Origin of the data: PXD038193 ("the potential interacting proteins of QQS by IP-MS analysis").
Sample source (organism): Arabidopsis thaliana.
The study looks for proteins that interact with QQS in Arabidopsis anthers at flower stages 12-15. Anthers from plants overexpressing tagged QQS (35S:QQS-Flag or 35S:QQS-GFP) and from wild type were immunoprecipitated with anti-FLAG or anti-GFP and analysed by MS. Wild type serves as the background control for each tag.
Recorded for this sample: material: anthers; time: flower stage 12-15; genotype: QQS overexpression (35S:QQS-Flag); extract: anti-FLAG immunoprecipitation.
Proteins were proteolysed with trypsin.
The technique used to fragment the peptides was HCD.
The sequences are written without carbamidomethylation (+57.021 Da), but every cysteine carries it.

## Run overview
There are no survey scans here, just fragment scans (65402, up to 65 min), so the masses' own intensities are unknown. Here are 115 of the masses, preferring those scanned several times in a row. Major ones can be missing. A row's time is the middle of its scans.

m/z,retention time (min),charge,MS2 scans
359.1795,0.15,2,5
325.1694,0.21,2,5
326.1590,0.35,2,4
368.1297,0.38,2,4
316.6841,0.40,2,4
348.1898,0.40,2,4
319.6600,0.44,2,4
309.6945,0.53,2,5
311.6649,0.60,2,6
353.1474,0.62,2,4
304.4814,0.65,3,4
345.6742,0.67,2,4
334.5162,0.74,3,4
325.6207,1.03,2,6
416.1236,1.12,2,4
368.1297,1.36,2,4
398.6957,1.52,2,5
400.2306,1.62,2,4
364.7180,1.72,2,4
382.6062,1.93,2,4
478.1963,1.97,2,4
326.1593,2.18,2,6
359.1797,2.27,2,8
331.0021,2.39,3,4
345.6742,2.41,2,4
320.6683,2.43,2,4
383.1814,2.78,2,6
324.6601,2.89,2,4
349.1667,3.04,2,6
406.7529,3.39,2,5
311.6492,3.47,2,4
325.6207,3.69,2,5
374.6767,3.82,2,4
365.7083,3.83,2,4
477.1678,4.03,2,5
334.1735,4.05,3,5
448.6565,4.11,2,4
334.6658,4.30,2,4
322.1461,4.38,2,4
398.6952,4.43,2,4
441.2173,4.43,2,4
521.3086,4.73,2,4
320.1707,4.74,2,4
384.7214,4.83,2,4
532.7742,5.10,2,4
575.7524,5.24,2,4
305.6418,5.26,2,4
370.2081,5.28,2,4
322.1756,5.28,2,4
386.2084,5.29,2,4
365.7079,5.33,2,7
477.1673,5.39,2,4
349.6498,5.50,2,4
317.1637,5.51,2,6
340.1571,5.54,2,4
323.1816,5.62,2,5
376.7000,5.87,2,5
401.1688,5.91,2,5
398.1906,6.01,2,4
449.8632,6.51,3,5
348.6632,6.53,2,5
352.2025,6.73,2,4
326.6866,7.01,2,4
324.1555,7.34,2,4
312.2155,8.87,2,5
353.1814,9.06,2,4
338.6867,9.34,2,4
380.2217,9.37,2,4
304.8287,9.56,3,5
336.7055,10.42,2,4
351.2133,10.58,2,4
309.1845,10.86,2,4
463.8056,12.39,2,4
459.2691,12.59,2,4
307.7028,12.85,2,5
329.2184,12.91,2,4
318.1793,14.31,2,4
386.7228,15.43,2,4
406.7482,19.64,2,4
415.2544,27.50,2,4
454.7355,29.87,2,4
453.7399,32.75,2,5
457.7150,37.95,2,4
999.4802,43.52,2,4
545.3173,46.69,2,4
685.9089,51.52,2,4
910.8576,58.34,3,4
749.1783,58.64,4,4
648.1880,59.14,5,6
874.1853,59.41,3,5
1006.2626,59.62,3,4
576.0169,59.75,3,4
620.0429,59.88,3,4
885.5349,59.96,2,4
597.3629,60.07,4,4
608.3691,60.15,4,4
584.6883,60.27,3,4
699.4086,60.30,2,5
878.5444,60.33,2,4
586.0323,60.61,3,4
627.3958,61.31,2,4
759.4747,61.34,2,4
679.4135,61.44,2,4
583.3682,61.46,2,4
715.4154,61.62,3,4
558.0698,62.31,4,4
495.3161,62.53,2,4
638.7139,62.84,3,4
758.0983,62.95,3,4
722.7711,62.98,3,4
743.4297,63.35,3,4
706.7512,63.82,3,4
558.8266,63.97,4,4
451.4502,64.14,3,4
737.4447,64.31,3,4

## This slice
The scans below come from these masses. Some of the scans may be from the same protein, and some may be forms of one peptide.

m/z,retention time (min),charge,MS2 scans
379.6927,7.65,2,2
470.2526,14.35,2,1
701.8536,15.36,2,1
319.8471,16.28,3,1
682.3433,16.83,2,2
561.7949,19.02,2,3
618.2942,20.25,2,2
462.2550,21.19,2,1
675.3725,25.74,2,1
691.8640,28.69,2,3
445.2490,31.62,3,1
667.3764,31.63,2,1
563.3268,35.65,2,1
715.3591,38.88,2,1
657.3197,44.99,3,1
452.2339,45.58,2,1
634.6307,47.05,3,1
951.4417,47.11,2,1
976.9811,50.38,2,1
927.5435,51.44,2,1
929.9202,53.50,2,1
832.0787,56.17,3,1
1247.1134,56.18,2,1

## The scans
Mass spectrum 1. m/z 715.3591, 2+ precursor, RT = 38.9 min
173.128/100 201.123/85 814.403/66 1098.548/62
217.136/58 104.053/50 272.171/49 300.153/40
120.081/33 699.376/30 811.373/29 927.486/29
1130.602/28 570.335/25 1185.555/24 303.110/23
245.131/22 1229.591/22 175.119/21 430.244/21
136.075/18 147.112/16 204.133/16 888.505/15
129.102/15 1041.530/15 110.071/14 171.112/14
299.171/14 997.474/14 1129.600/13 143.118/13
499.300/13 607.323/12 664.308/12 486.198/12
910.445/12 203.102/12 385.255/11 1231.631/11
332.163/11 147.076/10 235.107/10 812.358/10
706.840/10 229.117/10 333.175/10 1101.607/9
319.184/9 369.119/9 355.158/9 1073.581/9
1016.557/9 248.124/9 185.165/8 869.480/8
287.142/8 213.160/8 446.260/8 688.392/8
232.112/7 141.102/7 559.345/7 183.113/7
Candidate: SLMGNLDEANLPR, probability 99%
Identified fragments: Imm-M at 104.053, a2 at 173.128, y1 at 175.119, b2-H2O at 183.113, b2 at 201.123, int(LM-CO) at 217.136, int(LD) at 229.117, int(LM) at 245.131, y2 at 272.171, int(ANL) at 299.171, int(MGN) at 303.110, b3 at 332.163, y3 at 385.255, b5-NH3 at 486.198, y4 at 499.300, y5 at 570.335, y6 at 699.376, precursor-NH3++ at 706.840, y7 at 814.403, y8 at 927.486, y9 at 1041.530, y10 at 1098.548, y11 at 1229.591

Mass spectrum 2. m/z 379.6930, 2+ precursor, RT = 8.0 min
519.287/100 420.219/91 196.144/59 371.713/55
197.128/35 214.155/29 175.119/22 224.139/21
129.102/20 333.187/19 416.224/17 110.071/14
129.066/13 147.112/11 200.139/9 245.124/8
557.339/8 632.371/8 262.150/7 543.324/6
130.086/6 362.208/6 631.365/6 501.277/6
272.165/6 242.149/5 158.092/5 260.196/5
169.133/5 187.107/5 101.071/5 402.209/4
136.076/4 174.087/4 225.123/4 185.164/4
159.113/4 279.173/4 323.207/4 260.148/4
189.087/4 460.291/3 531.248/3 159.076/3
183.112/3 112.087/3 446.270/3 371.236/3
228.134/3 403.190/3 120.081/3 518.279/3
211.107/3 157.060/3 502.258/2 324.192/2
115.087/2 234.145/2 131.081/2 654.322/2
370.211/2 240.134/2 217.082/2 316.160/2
Candidate: NLDPSGR, probability 90%
Identified fragments: Imm-R-NH3 at 112.087, y1-NH3 at 158.092, y1 at 175.119, a2 at 200.139, b2-NH3 at 211.107, b2 at 228.134, y4 at 416.224, y5 at 531.248

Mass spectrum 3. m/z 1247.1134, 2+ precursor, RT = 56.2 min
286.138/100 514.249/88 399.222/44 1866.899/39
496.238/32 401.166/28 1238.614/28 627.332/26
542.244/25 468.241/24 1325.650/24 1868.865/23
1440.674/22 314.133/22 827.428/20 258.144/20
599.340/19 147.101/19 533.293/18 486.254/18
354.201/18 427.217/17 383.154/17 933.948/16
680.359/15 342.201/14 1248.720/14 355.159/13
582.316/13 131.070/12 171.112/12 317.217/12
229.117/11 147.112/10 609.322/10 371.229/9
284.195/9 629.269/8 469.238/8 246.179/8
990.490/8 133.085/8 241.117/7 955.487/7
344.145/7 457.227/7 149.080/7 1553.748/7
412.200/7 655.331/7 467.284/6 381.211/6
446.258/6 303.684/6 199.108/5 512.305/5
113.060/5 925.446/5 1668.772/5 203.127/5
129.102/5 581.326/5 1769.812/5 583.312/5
Candidate: DGLLDLPTDIDSPWQFFSEAVK, probability 99%
Identified fragments: y1-H2O at 129.102, y1 at 147.112, int(GL) at 171.112, int(PT) at 199.108, int(LD) at 229.117, y2 at 246.179, a3 at 258.144, int(GLL) at 284.195, b3 at 286.138, int(PTD) at 314.133, y3 at 317.217, int(LLD) at 342.201, int(DID) at 344.145, a4 at 371.229, b4-H2O at 381.211, b4 at 399.222, int(PWQ) at 412.200, int(DLPT) at 427.217, y4 at 446.258, a5 at 486.254, b5-H2O at 496.238, b5 at 514.249, y5 at 533.293, int(PTDID) at 542.244, a6 at 599.340, b6-H2O at 609.322, b6 at 627.332, y6 at 680.359, y7 at 827.428, y16++ at 933.948, y8 at 955.487, y17++ at 990.490, y10 at 1238.614, y11 at 1325.650, y12 at 1440.674, y13 at 1553.748, y14 at 1668.772, y15 at 1769.812, y16 at 1866.899

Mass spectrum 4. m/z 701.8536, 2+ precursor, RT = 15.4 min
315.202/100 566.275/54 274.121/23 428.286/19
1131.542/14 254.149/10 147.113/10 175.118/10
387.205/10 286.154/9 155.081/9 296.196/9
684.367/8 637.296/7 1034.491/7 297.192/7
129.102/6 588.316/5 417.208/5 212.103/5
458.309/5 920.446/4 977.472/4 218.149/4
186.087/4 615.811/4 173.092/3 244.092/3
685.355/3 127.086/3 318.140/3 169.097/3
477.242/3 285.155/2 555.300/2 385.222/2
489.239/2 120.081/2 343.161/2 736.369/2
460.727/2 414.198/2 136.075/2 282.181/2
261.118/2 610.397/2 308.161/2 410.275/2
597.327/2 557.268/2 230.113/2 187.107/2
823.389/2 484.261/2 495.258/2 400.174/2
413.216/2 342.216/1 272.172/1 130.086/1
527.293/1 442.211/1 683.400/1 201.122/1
Candidate: ATVPGGPSVACSTAK, probability 99%
Identified fragments: y1-H2O at 129.102, y1-NH3 at 130.086, y1 at 147.113, b2-H2O at 155.081, b2 at 173.092, y2-NH3 at 201.122, int(PGG) at 212.103, y2 at 218.149, b3-H2O at 254.149, y9++ at 460.727, y10++ at 489.239, int(PGGPSV) at 495.258, y12-H2O++ at 557.268, y12++ at 566.275, y13++ at 615.811, y6 at 637.296, y7 at 736.369, y8 at 823.389, y9 at 920.446, y10 at 977.472, y11 at 1034.491, y12 at 1131.542

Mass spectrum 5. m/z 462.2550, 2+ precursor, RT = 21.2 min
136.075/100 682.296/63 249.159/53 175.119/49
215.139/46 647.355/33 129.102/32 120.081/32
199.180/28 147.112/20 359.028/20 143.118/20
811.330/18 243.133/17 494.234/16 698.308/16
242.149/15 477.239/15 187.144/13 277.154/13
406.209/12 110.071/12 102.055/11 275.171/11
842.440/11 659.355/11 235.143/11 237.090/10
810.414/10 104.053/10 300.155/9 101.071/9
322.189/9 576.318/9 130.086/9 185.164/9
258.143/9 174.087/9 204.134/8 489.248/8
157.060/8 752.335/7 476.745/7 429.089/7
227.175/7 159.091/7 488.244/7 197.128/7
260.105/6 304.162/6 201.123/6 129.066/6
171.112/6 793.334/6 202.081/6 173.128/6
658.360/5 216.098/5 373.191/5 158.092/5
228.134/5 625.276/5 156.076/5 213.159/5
Candidate: LYAGIMQK, probability 99%
Identified fragments: Imm-Q at 101.071, Imm-M at 104.053, y1-H2O at 129.102, y1-NH3 at 130.086, Imm-Y at 136.075, y1 at 147.112, int(AGI) at 242.149, a2 at 249.159, y2-NH3 at 258.143, y2 at 275.171, b2 at 277.154, int(IMQ) at 373.191, y3 at 406.209, y5 at 576.318, y6 at 647.355, y7 at 810.414

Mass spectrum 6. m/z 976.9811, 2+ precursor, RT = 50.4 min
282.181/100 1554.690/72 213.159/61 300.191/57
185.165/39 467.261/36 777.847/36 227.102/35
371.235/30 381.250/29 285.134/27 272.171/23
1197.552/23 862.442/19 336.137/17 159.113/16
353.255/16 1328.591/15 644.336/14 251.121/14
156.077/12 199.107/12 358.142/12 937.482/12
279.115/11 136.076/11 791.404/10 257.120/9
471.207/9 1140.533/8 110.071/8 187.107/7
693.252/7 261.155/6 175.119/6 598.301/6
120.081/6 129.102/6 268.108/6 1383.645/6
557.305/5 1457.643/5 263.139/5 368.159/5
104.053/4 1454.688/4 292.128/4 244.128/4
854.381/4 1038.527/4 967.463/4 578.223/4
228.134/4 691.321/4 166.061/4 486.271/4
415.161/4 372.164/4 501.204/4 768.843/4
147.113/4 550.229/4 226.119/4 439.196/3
Candidate: LVSVPEMGYDAFSADVPR, probability 90%
Identified fragments: Imm-M at 104.053, Imm-F at 120.081, Imm-Y at 136.076, int(VS-CO) at 159.113, y1 at 175.119, a2 at 185.165, int(VS) at 187.107, int(PE-CO) at 199.107, b2 at 213.159, int(PE) at 227.102, y2 at 272.171, b3-H2O at 282.181, b3 at 300.191, int(PEM) at 358.142, b4-H2O at 381.250, int(PEMG) at 415.161, y4 at 486.271, y5 at 557.305, y6 at 644.336, int(PEMGYD) at 693.252, y14-H2O++ at 768.843, y14++ at 777.847, y7 at 791.404, y8 at 862.442, y10 at 1140.533, y11 at 1197.552, y12 at 1328.591, y13 at 1457.643, y14 at 1554.690

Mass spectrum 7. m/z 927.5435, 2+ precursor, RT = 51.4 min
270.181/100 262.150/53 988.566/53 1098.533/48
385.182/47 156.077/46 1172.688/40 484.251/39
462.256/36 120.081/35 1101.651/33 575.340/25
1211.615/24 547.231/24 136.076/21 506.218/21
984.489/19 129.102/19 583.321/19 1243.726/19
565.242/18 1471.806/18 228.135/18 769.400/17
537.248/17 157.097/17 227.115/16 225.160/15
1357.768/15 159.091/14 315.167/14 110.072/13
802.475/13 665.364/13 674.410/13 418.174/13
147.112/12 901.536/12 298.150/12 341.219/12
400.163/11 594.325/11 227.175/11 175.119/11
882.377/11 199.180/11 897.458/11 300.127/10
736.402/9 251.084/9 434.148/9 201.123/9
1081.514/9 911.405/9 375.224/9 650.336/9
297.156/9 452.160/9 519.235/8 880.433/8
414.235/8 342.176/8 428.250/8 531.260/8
Candidate: GVILNNAAISVQVLSIDK, probability 99%
Identified fragments: a2 at 129.102, y1 at 147.112, b2 at 157.097, b3 at 270.181, int(SVQ-H2O) at 297.156, int(SVQ) at 315.167, int(ILN) at 341.219, int(LNN) at 342.176, y3 at 375.224, int(SVQV) at 414.235, int(ISVQ) at 428.250, y4 at 462.256, y5 at 575.340, b6-NH3 at 594.325, b7-NH3 at 665.364, y6 at 674.410, y14++ at 736.402, y8 at 901.536, y9 at 988.566, y10 at 1101.651, y11 at 1172.688, y12 at 1243.726, y13 at 1357.768, y14 at 1471.806

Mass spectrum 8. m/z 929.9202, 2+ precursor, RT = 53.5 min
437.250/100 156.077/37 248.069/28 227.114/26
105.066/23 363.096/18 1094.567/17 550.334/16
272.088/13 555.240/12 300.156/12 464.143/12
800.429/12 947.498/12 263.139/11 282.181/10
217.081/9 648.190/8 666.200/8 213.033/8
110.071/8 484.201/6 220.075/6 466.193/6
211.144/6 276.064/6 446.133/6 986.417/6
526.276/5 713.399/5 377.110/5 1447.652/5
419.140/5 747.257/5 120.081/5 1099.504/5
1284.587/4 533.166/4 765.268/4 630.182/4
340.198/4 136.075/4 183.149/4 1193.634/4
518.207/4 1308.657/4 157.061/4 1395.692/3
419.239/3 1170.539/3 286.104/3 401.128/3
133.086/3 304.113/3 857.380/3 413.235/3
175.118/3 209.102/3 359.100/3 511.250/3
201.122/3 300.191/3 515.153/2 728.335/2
Candidate: SCDTSDVFFSYLPLAH, probability 99%
Identified fragments: Imm-H at 110.071, Imm-F at 120.081, Imm-Y at 136.075, y1 at 156.077, int(LP-CO) at 183.149, y2-H2O at 209.102, int(LP) at 211.144, int(DT) at 217.081, a2 at 220.075, y2 at 227.114, b2 at 248.069, int(CD) at 276.064, int(PLA) at 282.181, int(DTS-H2O) at 286.104, int(DTS) at 304.113, y3 at 340.198, int(CDT-H2O) at 359.100, b3 at 363.096, int(CDT) at 377.110, int(DTSD) at 419.140, y4-H2O at 419.239, y4 at 437.250, b4-H2O at 446.133, b4 at 464.143, int(FSYL) at 511.250, b5-H2O at 533.166, y5 at 550.334, b6-H2O at 648.190, b6 at 666.200, y6 at 713.399, b7-H2O at 747.257, b7 at 765.268, y7 at 800.429, y8 at 947.498, y9 at 1094.567, y10 at 1193.634, y11 at 1308.657, y12 at 1395.692

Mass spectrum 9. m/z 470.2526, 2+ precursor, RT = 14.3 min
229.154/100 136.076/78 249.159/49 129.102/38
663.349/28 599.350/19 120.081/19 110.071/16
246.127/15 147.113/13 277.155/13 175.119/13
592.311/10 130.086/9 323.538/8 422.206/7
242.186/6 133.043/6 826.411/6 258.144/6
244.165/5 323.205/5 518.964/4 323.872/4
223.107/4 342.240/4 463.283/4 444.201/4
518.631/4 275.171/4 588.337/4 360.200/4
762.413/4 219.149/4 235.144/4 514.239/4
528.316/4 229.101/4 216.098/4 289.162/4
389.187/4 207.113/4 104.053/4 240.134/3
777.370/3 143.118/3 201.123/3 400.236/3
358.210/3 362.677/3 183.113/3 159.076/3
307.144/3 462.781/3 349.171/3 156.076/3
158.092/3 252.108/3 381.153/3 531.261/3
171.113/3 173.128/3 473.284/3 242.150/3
Against scan 5, the neutral mass is about 16.00 Da heavier. Shared peaks include that scan's b2, y1 and y2. Moved by the same mass: scan 5's y3 to 422.206, y5 to 592.311, y6 to 663.349, y7 to 826.411.
Candidate: LYAGIM[Oxidation]QK, probability 99%
Identified fragments: Imm-M at 104.053, y1-H2O at 129.102, y1-NH3 at 130.086, Imm-Y at 136.076, y1 at 147.113, int(AGI) at 242.150, a2 at 249.159, y2-NH3 at 258.144, y2 at 275.171, b2 at 277.155, y3-CH4SO at 358.210, int(IM[Oxidation]Q) at 389.187, y3 at 422.206, y5-CH4SO at 528.316, y5 at 592.311, y6-CH4SO at 599.350, y6 at 663.349, y7-CH4SO at 762.413, y7 at 826.411

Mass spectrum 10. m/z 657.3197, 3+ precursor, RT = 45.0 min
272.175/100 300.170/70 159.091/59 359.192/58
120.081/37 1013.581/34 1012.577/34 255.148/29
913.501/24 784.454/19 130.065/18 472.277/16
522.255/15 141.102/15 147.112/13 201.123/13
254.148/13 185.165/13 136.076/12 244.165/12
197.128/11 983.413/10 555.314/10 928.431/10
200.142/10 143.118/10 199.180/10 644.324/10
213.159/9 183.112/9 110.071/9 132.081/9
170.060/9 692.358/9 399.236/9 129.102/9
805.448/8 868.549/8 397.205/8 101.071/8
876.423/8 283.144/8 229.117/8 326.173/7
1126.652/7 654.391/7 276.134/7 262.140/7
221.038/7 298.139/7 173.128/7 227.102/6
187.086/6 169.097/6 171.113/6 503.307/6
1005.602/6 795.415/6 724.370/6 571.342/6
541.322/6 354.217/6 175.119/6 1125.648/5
Candidate: LVSVPEM[Oxidation]GYDAFSADVPR with an M+1 precursor, probability 25%; or another sequence or form, probability 75%
Identified fragments: Imm-F at 120.081, Imm-Y at 136.076, y1 at 175.119, a2 at 185.165, b2 at 213.159, y2-NH3 at 255.148, y2 at 272.175, int(VPE) at 326.173, y3-NH3 at 354.217, y6 at 644.324, y17++ at 928.431

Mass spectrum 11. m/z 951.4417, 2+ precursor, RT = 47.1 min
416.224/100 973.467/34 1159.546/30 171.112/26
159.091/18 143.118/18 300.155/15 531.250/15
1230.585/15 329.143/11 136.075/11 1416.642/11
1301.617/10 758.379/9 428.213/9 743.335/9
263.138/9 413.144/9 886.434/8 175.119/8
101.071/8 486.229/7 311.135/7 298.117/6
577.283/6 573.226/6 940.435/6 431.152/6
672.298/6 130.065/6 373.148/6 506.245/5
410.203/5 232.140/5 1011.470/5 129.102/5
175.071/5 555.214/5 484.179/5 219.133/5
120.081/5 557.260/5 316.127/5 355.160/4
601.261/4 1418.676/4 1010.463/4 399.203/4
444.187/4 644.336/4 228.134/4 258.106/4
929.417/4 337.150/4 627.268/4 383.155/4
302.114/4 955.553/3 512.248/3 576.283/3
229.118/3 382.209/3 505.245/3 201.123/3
Against scan 2, this peptide measures about 1143.50 Da heavier. Recurring here: that scan's y1, y4 and y5.
Candidate: AVEWDAAWSQNLDPSGR, probability 99%
Identified fragments: Imm-Q at 101.071, a2 at 143.118, Imm-W at 159.091, b2 at 171.112, y1 at 175.119, int(VE-CO) at 201.123, int(NL) at 228.134, int(VE) at 229.118, y2 at 232.140, int(DAA) at 258.106, int(EW-H2O) at 298.117, b3 at 300.155, int(WD) at 302.114, int(EW) at 316.127, int(WDA) at 373.148, int(EWD-H2O) at 413.144, y4 at 416.224, int(EWD) at 431.152, int(WDAA) at 444.187, b4 at 486.229, y5 at 531.250, b5 at 601.261, y6 at 644.336, b6 at 672.298, b7 at 743.335, y7 at 758.379, y8 at 886.434, b8 at 929.417, y9 at 973.467, y10 at 1159.546, y11 at 1230.585, y12 at 1301.617, y13 at 1416.642

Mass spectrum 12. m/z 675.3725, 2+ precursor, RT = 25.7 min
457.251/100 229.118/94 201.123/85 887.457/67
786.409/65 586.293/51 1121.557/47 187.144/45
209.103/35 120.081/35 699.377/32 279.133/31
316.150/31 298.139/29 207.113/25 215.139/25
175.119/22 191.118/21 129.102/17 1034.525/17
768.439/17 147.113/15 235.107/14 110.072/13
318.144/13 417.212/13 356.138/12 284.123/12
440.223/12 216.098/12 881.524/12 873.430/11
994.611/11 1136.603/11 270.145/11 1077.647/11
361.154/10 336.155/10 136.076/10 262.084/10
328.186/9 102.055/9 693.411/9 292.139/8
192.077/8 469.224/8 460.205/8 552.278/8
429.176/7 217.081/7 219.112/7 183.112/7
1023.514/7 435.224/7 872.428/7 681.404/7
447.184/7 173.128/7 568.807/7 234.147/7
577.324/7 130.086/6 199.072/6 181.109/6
Candidate: AHM[Oxidation]LLSGAAPLPR, probability 90%
Identified fragments: Imm-H at 110.072, y1 at 175.119, a2 at 181.109, b2 at 209.103, b3-CH4SO at 292.139, b3 at 356.138, b4 at 469.224, y7 at 681.404, y8 at 768.439, y9 at 881.524, y10 at 994.611, y11-CH4SO at 1077.647

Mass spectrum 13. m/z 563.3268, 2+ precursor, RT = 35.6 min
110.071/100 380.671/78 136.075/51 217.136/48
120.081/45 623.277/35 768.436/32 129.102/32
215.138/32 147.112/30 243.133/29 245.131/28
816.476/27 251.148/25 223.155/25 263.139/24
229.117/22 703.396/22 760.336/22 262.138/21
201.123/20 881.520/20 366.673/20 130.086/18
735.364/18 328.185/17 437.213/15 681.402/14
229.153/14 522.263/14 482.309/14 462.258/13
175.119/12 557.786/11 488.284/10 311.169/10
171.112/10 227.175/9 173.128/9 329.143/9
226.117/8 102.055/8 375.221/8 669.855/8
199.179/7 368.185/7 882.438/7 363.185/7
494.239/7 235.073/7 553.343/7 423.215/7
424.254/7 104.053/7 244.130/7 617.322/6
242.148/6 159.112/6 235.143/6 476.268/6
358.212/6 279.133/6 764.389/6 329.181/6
Compared with scan 12, the neutral mass is about 224.09 Da lighter. Recurring here: scan 12's y1, y7, y8 and y9. Moved by the same mass: scan 12's b4 to 245.131 (b2 here).
Candidate: MLLSGAAPLPR, probability 90%
Identified fragments: Imm-M at 104.053, y1 at 175.119, a2 at 217.136, b2 at 245.131, b3 at 358.212, y4 at 482.309, y5 at 553.343, y7 at 681.402, y8 at 768.436, y9 at 881.520

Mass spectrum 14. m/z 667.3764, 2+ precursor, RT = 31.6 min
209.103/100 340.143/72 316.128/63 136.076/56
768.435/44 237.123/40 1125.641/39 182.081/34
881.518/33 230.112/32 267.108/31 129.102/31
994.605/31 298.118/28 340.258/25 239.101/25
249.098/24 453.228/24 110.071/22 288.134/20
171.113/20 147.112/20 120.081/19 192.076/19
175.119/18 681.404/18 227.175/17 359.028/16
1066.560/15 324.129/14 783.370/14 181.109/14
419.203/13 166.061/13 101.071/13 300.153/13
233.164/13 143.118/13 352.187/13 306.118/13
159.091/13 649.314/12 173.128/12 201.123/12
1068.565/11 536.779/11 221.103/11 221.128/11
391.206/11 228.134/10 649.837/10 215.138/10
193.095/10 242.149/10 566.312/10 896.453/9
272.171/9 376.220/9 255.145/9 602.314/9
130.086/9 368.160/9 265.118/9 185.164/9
Against scan 12, this peptide measures about 15.99 Da lighter. Recurring here: scan 12's b2, y1, y7, y8, y9 and y10. Moved by the same mass: scan 12's b3 to 340.143, b4 to 453.228.
Candidate: AHMLLSGAAPLPR, probability 99%
Identified fragments: Imm-H at 110.071, y1 at 175.119, a2 at 181.109, b2 at 209.103, y2-NH3 at 255.145, y2 at 272.171, b3 at 340.143, b8++ at 391.206, b4 at 453.228, b5 at 566.312, y7 at 681.404, y8 at 768.435, y9 at 881.518, y10 at 994.605, y11 at 1125.641

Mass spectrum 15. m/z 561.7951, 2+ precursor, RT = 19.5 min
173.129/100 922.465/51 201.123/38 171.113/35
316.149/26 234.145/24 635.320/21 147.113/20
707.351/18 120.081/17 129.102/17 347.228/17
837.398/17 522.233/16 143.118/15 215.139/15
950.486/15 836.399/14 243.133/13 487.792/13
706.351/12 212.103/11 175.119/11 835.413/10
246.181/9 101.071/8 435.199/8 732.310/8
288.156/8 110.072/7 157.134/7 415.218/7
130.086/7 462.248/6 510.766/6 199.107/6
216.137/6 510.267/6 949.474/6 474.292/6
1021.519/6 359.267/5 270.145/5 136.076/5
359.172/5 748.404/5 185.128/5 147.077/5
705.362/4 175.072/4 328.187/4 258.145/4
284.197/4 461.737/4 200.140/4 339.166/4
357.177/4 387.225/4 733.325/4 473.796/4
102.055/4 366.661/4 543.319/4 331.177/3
Candidate: TVSSILSCQK, probability 99%
Identified fragments: Imm-Q at 101.071, y1-H2O at 129.102, y1-NH3 at 130.086, y1 at 147.113, a2 at 173.129, b2 at 201.123, y2-NH3 at 258.145, b3-H2O at 270.145, b3 at 288.156, b4-H2O at 357.177, int(VSSI) at 387.225, y3 at 435.199, y8++ at 461.737, y4 at 522.233, y5 at 635.320, y6 at 748.404, y8 at 922.465

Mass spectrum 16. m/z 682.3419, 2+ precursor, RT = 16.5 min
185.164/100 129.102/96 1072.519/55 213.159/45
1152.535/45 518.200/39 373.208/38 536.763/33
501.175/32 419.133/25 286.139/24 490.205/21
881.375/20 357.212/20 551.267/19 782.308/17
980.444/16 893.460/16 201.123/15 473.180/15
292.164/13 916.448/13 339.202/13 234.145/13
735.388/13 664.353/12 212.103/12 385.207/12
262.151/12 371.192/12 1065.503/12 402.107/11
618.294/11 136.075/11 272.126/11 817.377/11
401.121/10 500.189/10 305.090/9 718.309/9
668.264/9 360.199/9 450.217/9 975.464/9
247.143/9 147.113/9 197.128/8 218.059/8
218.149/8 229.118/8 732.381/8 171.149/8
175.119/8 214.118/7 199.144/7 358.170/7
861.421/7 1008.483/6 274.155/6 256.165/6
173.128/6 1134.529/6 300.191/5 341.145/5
Candidate: KYPNEQMLGQR, probability 99%
Identified fragments: Imm-Y at 136.075, y1 at 175.119, b2-H2O at 274.155, b2 at 292.164, y3 at 360.199, y9++ at 536.763, y10++ at 618.294, y6 at 732.381, y7 at 861.421, y8 at 975.464, y9 at 1072.519

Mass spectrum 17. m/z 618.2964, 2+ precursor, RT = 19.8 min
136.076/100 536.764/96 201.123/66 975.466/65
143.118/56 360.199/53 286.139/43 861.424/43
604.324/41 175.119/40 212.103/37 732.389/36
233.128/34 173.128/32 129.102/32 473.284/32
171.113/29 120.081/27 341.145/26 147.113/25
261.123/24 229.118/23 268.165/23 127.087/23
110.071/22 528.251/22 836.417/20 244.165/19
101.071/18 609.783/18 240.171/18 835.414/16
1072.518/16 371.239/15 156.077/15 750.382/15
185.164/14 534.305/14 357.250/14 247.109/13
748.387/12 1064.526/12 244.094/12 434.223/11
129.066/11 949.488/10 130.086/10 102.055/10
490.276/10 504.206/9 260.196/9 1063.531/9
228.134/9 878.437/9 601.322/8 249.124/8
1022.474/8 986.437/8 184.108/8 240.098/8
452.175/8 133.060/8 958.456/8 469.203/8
Against scan 16, this peptide measures about 128.09 Da lighter. Recurring here: that scan's y1, y3, y6, y7, y8, y9 and y9++.
Candidate: YPNEQMLGQR, probability 99%
Identified fragments: Imm-Q at 101.071, Imm-E at 102.055, Imm-Y at 136.076, y1 at 175.119, int(PN-CO) at 184.108, int(PN) at 212.103, a2 at 233.128, int(NE) at 244.094, b2 at 261.123, int(PNE) at 341.145, y3 at 360.199, int(PNEQ) at 469.203, y4 at 473.284, b4 at 504.206, y9-NH3++ at 528.251, y9++ at 536.764, y5 at 604.324, precursor-NH3++ at 609.783, y6 at 732.389, y7 at 861.424, y8 at 975.466, y9 at 1072.518
Apparently also in the isolation window: AVDLSGGSISAEK, charge 2, m/z 617.32; its peaks: y1 at 147.113, b2 at 171.113, b3 at 286.139, y4 at 434.223, y8 at 748.387, y9 at 835.414, y11 at 1063.531

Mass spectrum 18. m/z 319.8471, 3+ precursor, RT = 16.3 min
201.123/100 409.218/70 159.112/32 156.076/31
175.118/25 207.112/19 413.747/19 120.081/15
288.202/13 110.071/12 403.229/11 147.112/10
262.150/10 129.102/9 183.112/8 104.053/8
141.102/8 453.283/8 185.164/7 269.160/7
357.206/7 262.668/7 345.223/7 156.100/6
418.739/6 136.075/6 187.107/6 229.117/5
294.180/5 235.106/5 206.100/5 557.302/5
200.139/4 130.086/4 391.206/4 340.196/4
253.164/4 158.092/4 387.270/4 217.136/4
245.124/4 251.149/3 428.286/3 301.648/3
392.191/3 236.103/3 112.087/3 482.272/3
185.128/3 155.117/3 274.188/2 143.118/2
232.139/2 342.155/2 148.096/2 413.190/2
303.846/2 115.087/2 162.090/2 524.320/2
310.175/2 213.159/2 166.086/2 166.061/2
Candidate: MIRPDLGR, probability 99%
Identified fragments: Imm-M at 104.053, Imm-R-NH3 at 112.087, y1-NH3 at 158.092, y1 at 175.118, a2 at 217.136, y2 at 232.139, y3 at 345.223, y6++ at 357.206, y7++ at 413.747, int(IRPD) at 482.272, y5 at 557.302

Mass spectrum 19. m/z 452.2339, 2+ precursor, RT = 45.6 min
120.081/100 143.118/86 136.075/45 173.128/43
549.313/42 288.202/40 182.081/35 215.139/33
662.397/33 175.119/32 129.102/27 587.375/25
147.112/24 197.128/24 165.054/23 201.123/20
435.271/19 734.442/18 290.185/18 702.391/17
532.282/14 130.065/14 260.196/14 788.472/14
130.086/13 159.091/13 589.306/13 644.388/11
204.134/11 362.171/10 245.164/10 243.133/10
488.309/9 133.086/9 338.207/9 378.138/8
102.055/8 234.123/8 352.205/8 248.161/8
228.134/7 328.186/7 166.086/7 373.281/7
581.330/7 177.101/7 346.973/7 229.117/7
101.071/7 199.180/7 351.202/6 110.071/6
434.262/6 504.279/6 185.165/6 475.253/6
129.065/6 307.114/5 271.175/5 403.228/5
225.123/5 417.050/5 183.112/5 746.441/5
Candidate: KLFDFAY, probability 30%; or another sequence or form, probability 70%
Identified fragments: Imm-F at 120.081, Imm-Y at 136.075, y1 at 182.081, b4 at 504.279

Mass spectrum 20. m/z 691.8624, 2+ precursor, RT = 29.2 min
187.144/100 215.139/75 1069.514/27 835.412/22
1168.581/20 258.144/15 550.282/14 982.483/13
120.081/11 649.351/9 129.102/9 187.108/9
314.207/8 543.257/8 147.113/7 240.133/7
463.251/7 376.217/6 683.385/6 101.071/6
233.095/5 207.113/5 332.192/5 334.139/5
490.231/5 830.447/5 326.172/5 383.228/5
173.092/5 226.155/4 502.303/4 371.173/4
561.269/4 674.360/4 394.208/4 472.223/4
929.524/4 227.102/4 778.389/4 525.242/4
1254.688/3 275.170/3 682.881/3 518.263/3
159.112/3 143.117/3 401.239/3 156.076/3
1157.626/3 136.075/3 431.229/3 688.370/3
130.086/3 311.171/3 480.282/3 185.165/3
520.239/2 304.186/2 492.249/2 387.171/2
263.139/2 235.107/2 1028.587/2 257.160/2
Candidate: TIVSFGEVSSTQK, probability 99%
Identified fragments: Imm-Q at 101.071, Imm-F at 120.081, y1-H2O at 129.102, y1-NH3 at 130.086, y1 at 147.113, int(VS-CO) at 159.112, int(VS) at 187.108, a2 at 187.144, int(SF-CO) at 207.113, b2 at 215.139, int(SF) at 235.107, y2-H2O at 257.160, y2-NH3 at 258.144, y2 at 275.170, b3 at 314.207, int(FGE) at 334.139, y3 at 376.217, b4-H2O at 383.228, b4 at 401.239, y4 at 463.251, y5 at 550.282, y6 at 649.351, y7 at 778.389, y8 at 835.412, y9 at 982.483, y10 at 1069.514, y11 at 1168.581
Apparently also in the isolation window: KPEVVAAWGIGQK, charge 2, m/z 691.89; its peaks: b2 at 226.155, y3 at 332.192, y8 at 830.447, y9 at 929.524, y10 at 1028.587, y11 at 1157.626, y12 at 1254.688

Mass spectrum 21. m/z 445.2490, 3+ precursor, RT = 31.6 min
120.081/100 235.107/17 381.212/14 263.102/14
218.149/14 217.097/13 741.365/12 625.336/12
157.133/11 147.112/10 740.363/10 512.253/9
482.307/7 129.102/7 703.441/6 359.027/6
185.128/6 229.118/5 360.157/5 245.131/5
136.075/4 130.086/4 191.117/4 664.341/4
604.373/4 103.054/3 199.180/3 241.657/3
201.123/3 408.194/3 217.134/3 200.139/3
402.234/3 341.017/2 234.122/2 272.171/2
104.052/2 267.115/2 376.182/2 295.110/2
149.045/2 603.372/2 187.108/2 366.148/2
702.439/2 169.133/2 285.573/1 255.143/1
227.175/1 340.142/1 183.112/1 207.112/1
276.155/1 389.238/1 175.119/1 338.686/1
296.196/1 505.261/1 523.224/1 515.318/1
The same neutral mass as scan 14, in a different charge state and at about the same time. Shared peaks include that scan's b3, y1 and y2.
Candidate: AHMLLSGAAPLPR, probability 90%
Identified fragments: Imm-M at 104.052, y1 at 175.119, y4++ at 241.657, y2-NH3 at 255.143, y2 at 272.171, b3 at 340.142, y4 at 482.307

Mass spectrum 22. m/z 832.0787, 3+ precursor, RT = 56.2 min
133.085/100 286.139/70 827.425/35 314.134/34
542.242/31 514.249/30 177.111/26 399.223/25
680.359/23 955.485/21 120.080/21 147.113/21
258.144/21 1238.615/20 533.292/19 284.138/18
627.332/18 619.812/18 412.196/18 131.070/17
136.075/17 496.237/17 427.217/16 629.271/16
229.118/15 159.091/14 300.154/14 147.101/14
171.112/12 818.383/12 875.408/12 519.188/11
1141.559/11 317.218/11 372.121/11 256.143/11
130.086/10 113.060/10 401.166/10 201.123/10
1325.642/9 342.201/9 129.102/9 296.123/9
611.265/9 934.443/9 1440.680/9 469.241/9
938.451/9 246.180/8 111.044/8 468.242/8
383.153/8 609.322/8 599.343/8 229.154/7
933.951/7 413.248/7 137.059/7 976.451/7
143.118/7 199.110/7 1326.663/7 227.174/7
Candidate: DGLLDLPTDIDSPWQFFSEAVK with an M+1 precursor, probability 99%
Identified fragments: Imm-F at 120.080, y1-H2O at 129.102, y1-NH3 at 130.086, int(GL-CO) at 143.118, y1 at 147.113, Imm-W at 159.091, int(GL) at 171.112, int(LD-CO) at 201.123, int(LL) at 227.174, int(LD) at 229.118, y2-NH3 at 229.154, y2 at 246.180, int(PW-CO) at 256.143, a3 at 258.144, int(PW) at 284.138, b3 at 286.139, int(PTD-H2O) at 296.123, int(EAV) at 300.154, int(PTD) at 314.134, y3 at 317.218, int(LLD) at 342.201, b4 at 399.223, int(PWQ) at 412.196, int(DLPT) at 427.217, y8-H2O++ at 469.241, b5-H2O at 496.237, b5 at 514.249, y5 at 533.292, int(PTDID) at 542.242, b6-H2O at 609.322, y10++ at 619.812, b6 at 627.332, int(PTDIDS) at 629.271, y6 at 680.359, y7 at 827.425, y16++ at 933.951, y8-NH3 at 938.451, y8 at 955.485, y9 at 1141.559, y10 at 1238.615, y11 at 1325.642, y12 at 1440.680

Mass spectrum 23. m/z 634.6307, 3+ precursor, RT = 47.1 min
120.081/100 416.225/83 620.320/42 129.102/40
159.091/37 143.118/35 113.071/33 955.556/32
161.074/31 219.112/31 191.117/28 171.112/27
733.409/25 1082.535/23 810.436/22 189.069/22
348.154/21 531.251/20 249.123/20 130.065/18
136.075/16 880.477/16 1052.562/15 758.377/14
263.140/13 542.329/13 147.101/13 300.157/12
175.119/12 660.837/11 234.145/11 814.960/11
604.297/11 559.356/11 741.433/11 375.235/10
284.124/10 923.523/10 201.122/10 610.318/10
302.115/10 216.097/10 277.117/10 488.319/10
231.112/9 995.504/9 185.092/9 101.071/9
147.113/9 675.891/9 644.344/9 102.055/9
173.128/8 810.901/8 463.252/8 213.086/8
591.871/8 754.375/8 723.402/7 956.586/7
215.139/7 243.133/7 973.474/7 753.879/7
Same neutral mass as scan 11, at another charge and at about the same time. The peaks in common include that scan's b2, b3, y1, y4, y5, y7 and y9.
Candidate: AVEWDAAWSQNLDPSGR, probability 99%
Identified fragments: Imm-Q at 101.071, Imm-E at 102.055, a2 at 143.118, Imm-W at 159.091, b2 at 171.112, y1 at 175.119, b3 at 300.157, y4 at 416.225, y5 at 531.251, y7 at 758.377, y9 at 973.474

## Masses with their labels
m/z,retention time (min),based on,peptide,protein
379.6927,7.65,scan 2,NLDPSGR,ASN3 (or a close relative)
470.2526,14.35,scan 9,LYAGIM[Oxidation]QK,LACS2
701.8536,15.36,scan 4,ATVPGGPSVACSTAK,ASN3
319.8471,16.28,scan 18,MIRPDLGR,ASN3
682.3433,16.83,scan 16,KYPNEQMLGQR,LACS2
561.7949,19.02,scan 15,TVSSILSCQK,LACS2
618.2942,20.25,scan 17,YPNEQMLGQR,LACS2
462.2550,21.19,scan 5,LYAGIMQK,LACS2
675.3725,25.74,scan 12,AHM[Oxidation]LLSGAAPLPR,LACS2
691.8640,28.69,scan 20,TIVSFGEVSSTQK,LACS2
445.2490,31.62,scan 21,AHMLLSGAAPLPR,LACS2
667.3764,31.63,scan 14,AHMLLSGAAPLPR,LACS2
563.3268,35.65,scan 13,MLLSGAAPLPR,LACS2
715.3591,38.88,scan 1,SLMGNLDEANLPR,LACS2
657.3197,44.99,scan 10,LVSVPEM[Oxidation]GYDAFSADVPR with an M+1 precursor (only a guess),"LACS2, if the peptide is right"
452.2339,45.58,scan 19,KLFDFAY (only a guess),"LACS2 (or a close relative), if the peptide is right"
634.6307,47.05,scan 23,AVEWDAAWSQNLDPSGR,ASN3
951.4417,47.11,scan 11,AVEWDAAWSQNLDPSGR,ASN3
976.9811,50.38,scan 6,LVSVPEMGYDAFSADVPR,LACS2
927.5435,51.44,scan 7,GVILNNAAISVQVLSIDK,LACS2
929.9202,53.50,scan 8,SCDTSDVFFSYLPLAH,LACS2
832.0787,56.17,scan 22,DGLLDLPTDIDSPWQFFSEAVK with an M+1 precursor,LACS2
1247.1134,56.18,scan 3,DGLLDLPTDIDSPWQFFSEAVK,LACS2

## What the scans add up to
- Scans 1, 3, 5, 6, 7, 8, 9, 12, 13, 14, 15, 16, 17, 20, 21 and 22: 12 peptides of Long chain acyl-CoA synthetase 2 (LACS2, Q9XIA9). These scans cover residues 35-67, 161-170, 178-190, 207-219, 240-257, 265-280, 329-336, 388-400 and 452-469 of its 665 residues. Scans 10 and 19 may belong here too.
- Scans 2, 4, 11, 18 and 23: 4 peptides of Asparagine synthetase [glutamine-hydrolyzing] 3 (ASN3, Q9LFU1). These scans cover residues 416-423 and 513-544 of its 578 residues. 1 of the peptides could also come from a close relative.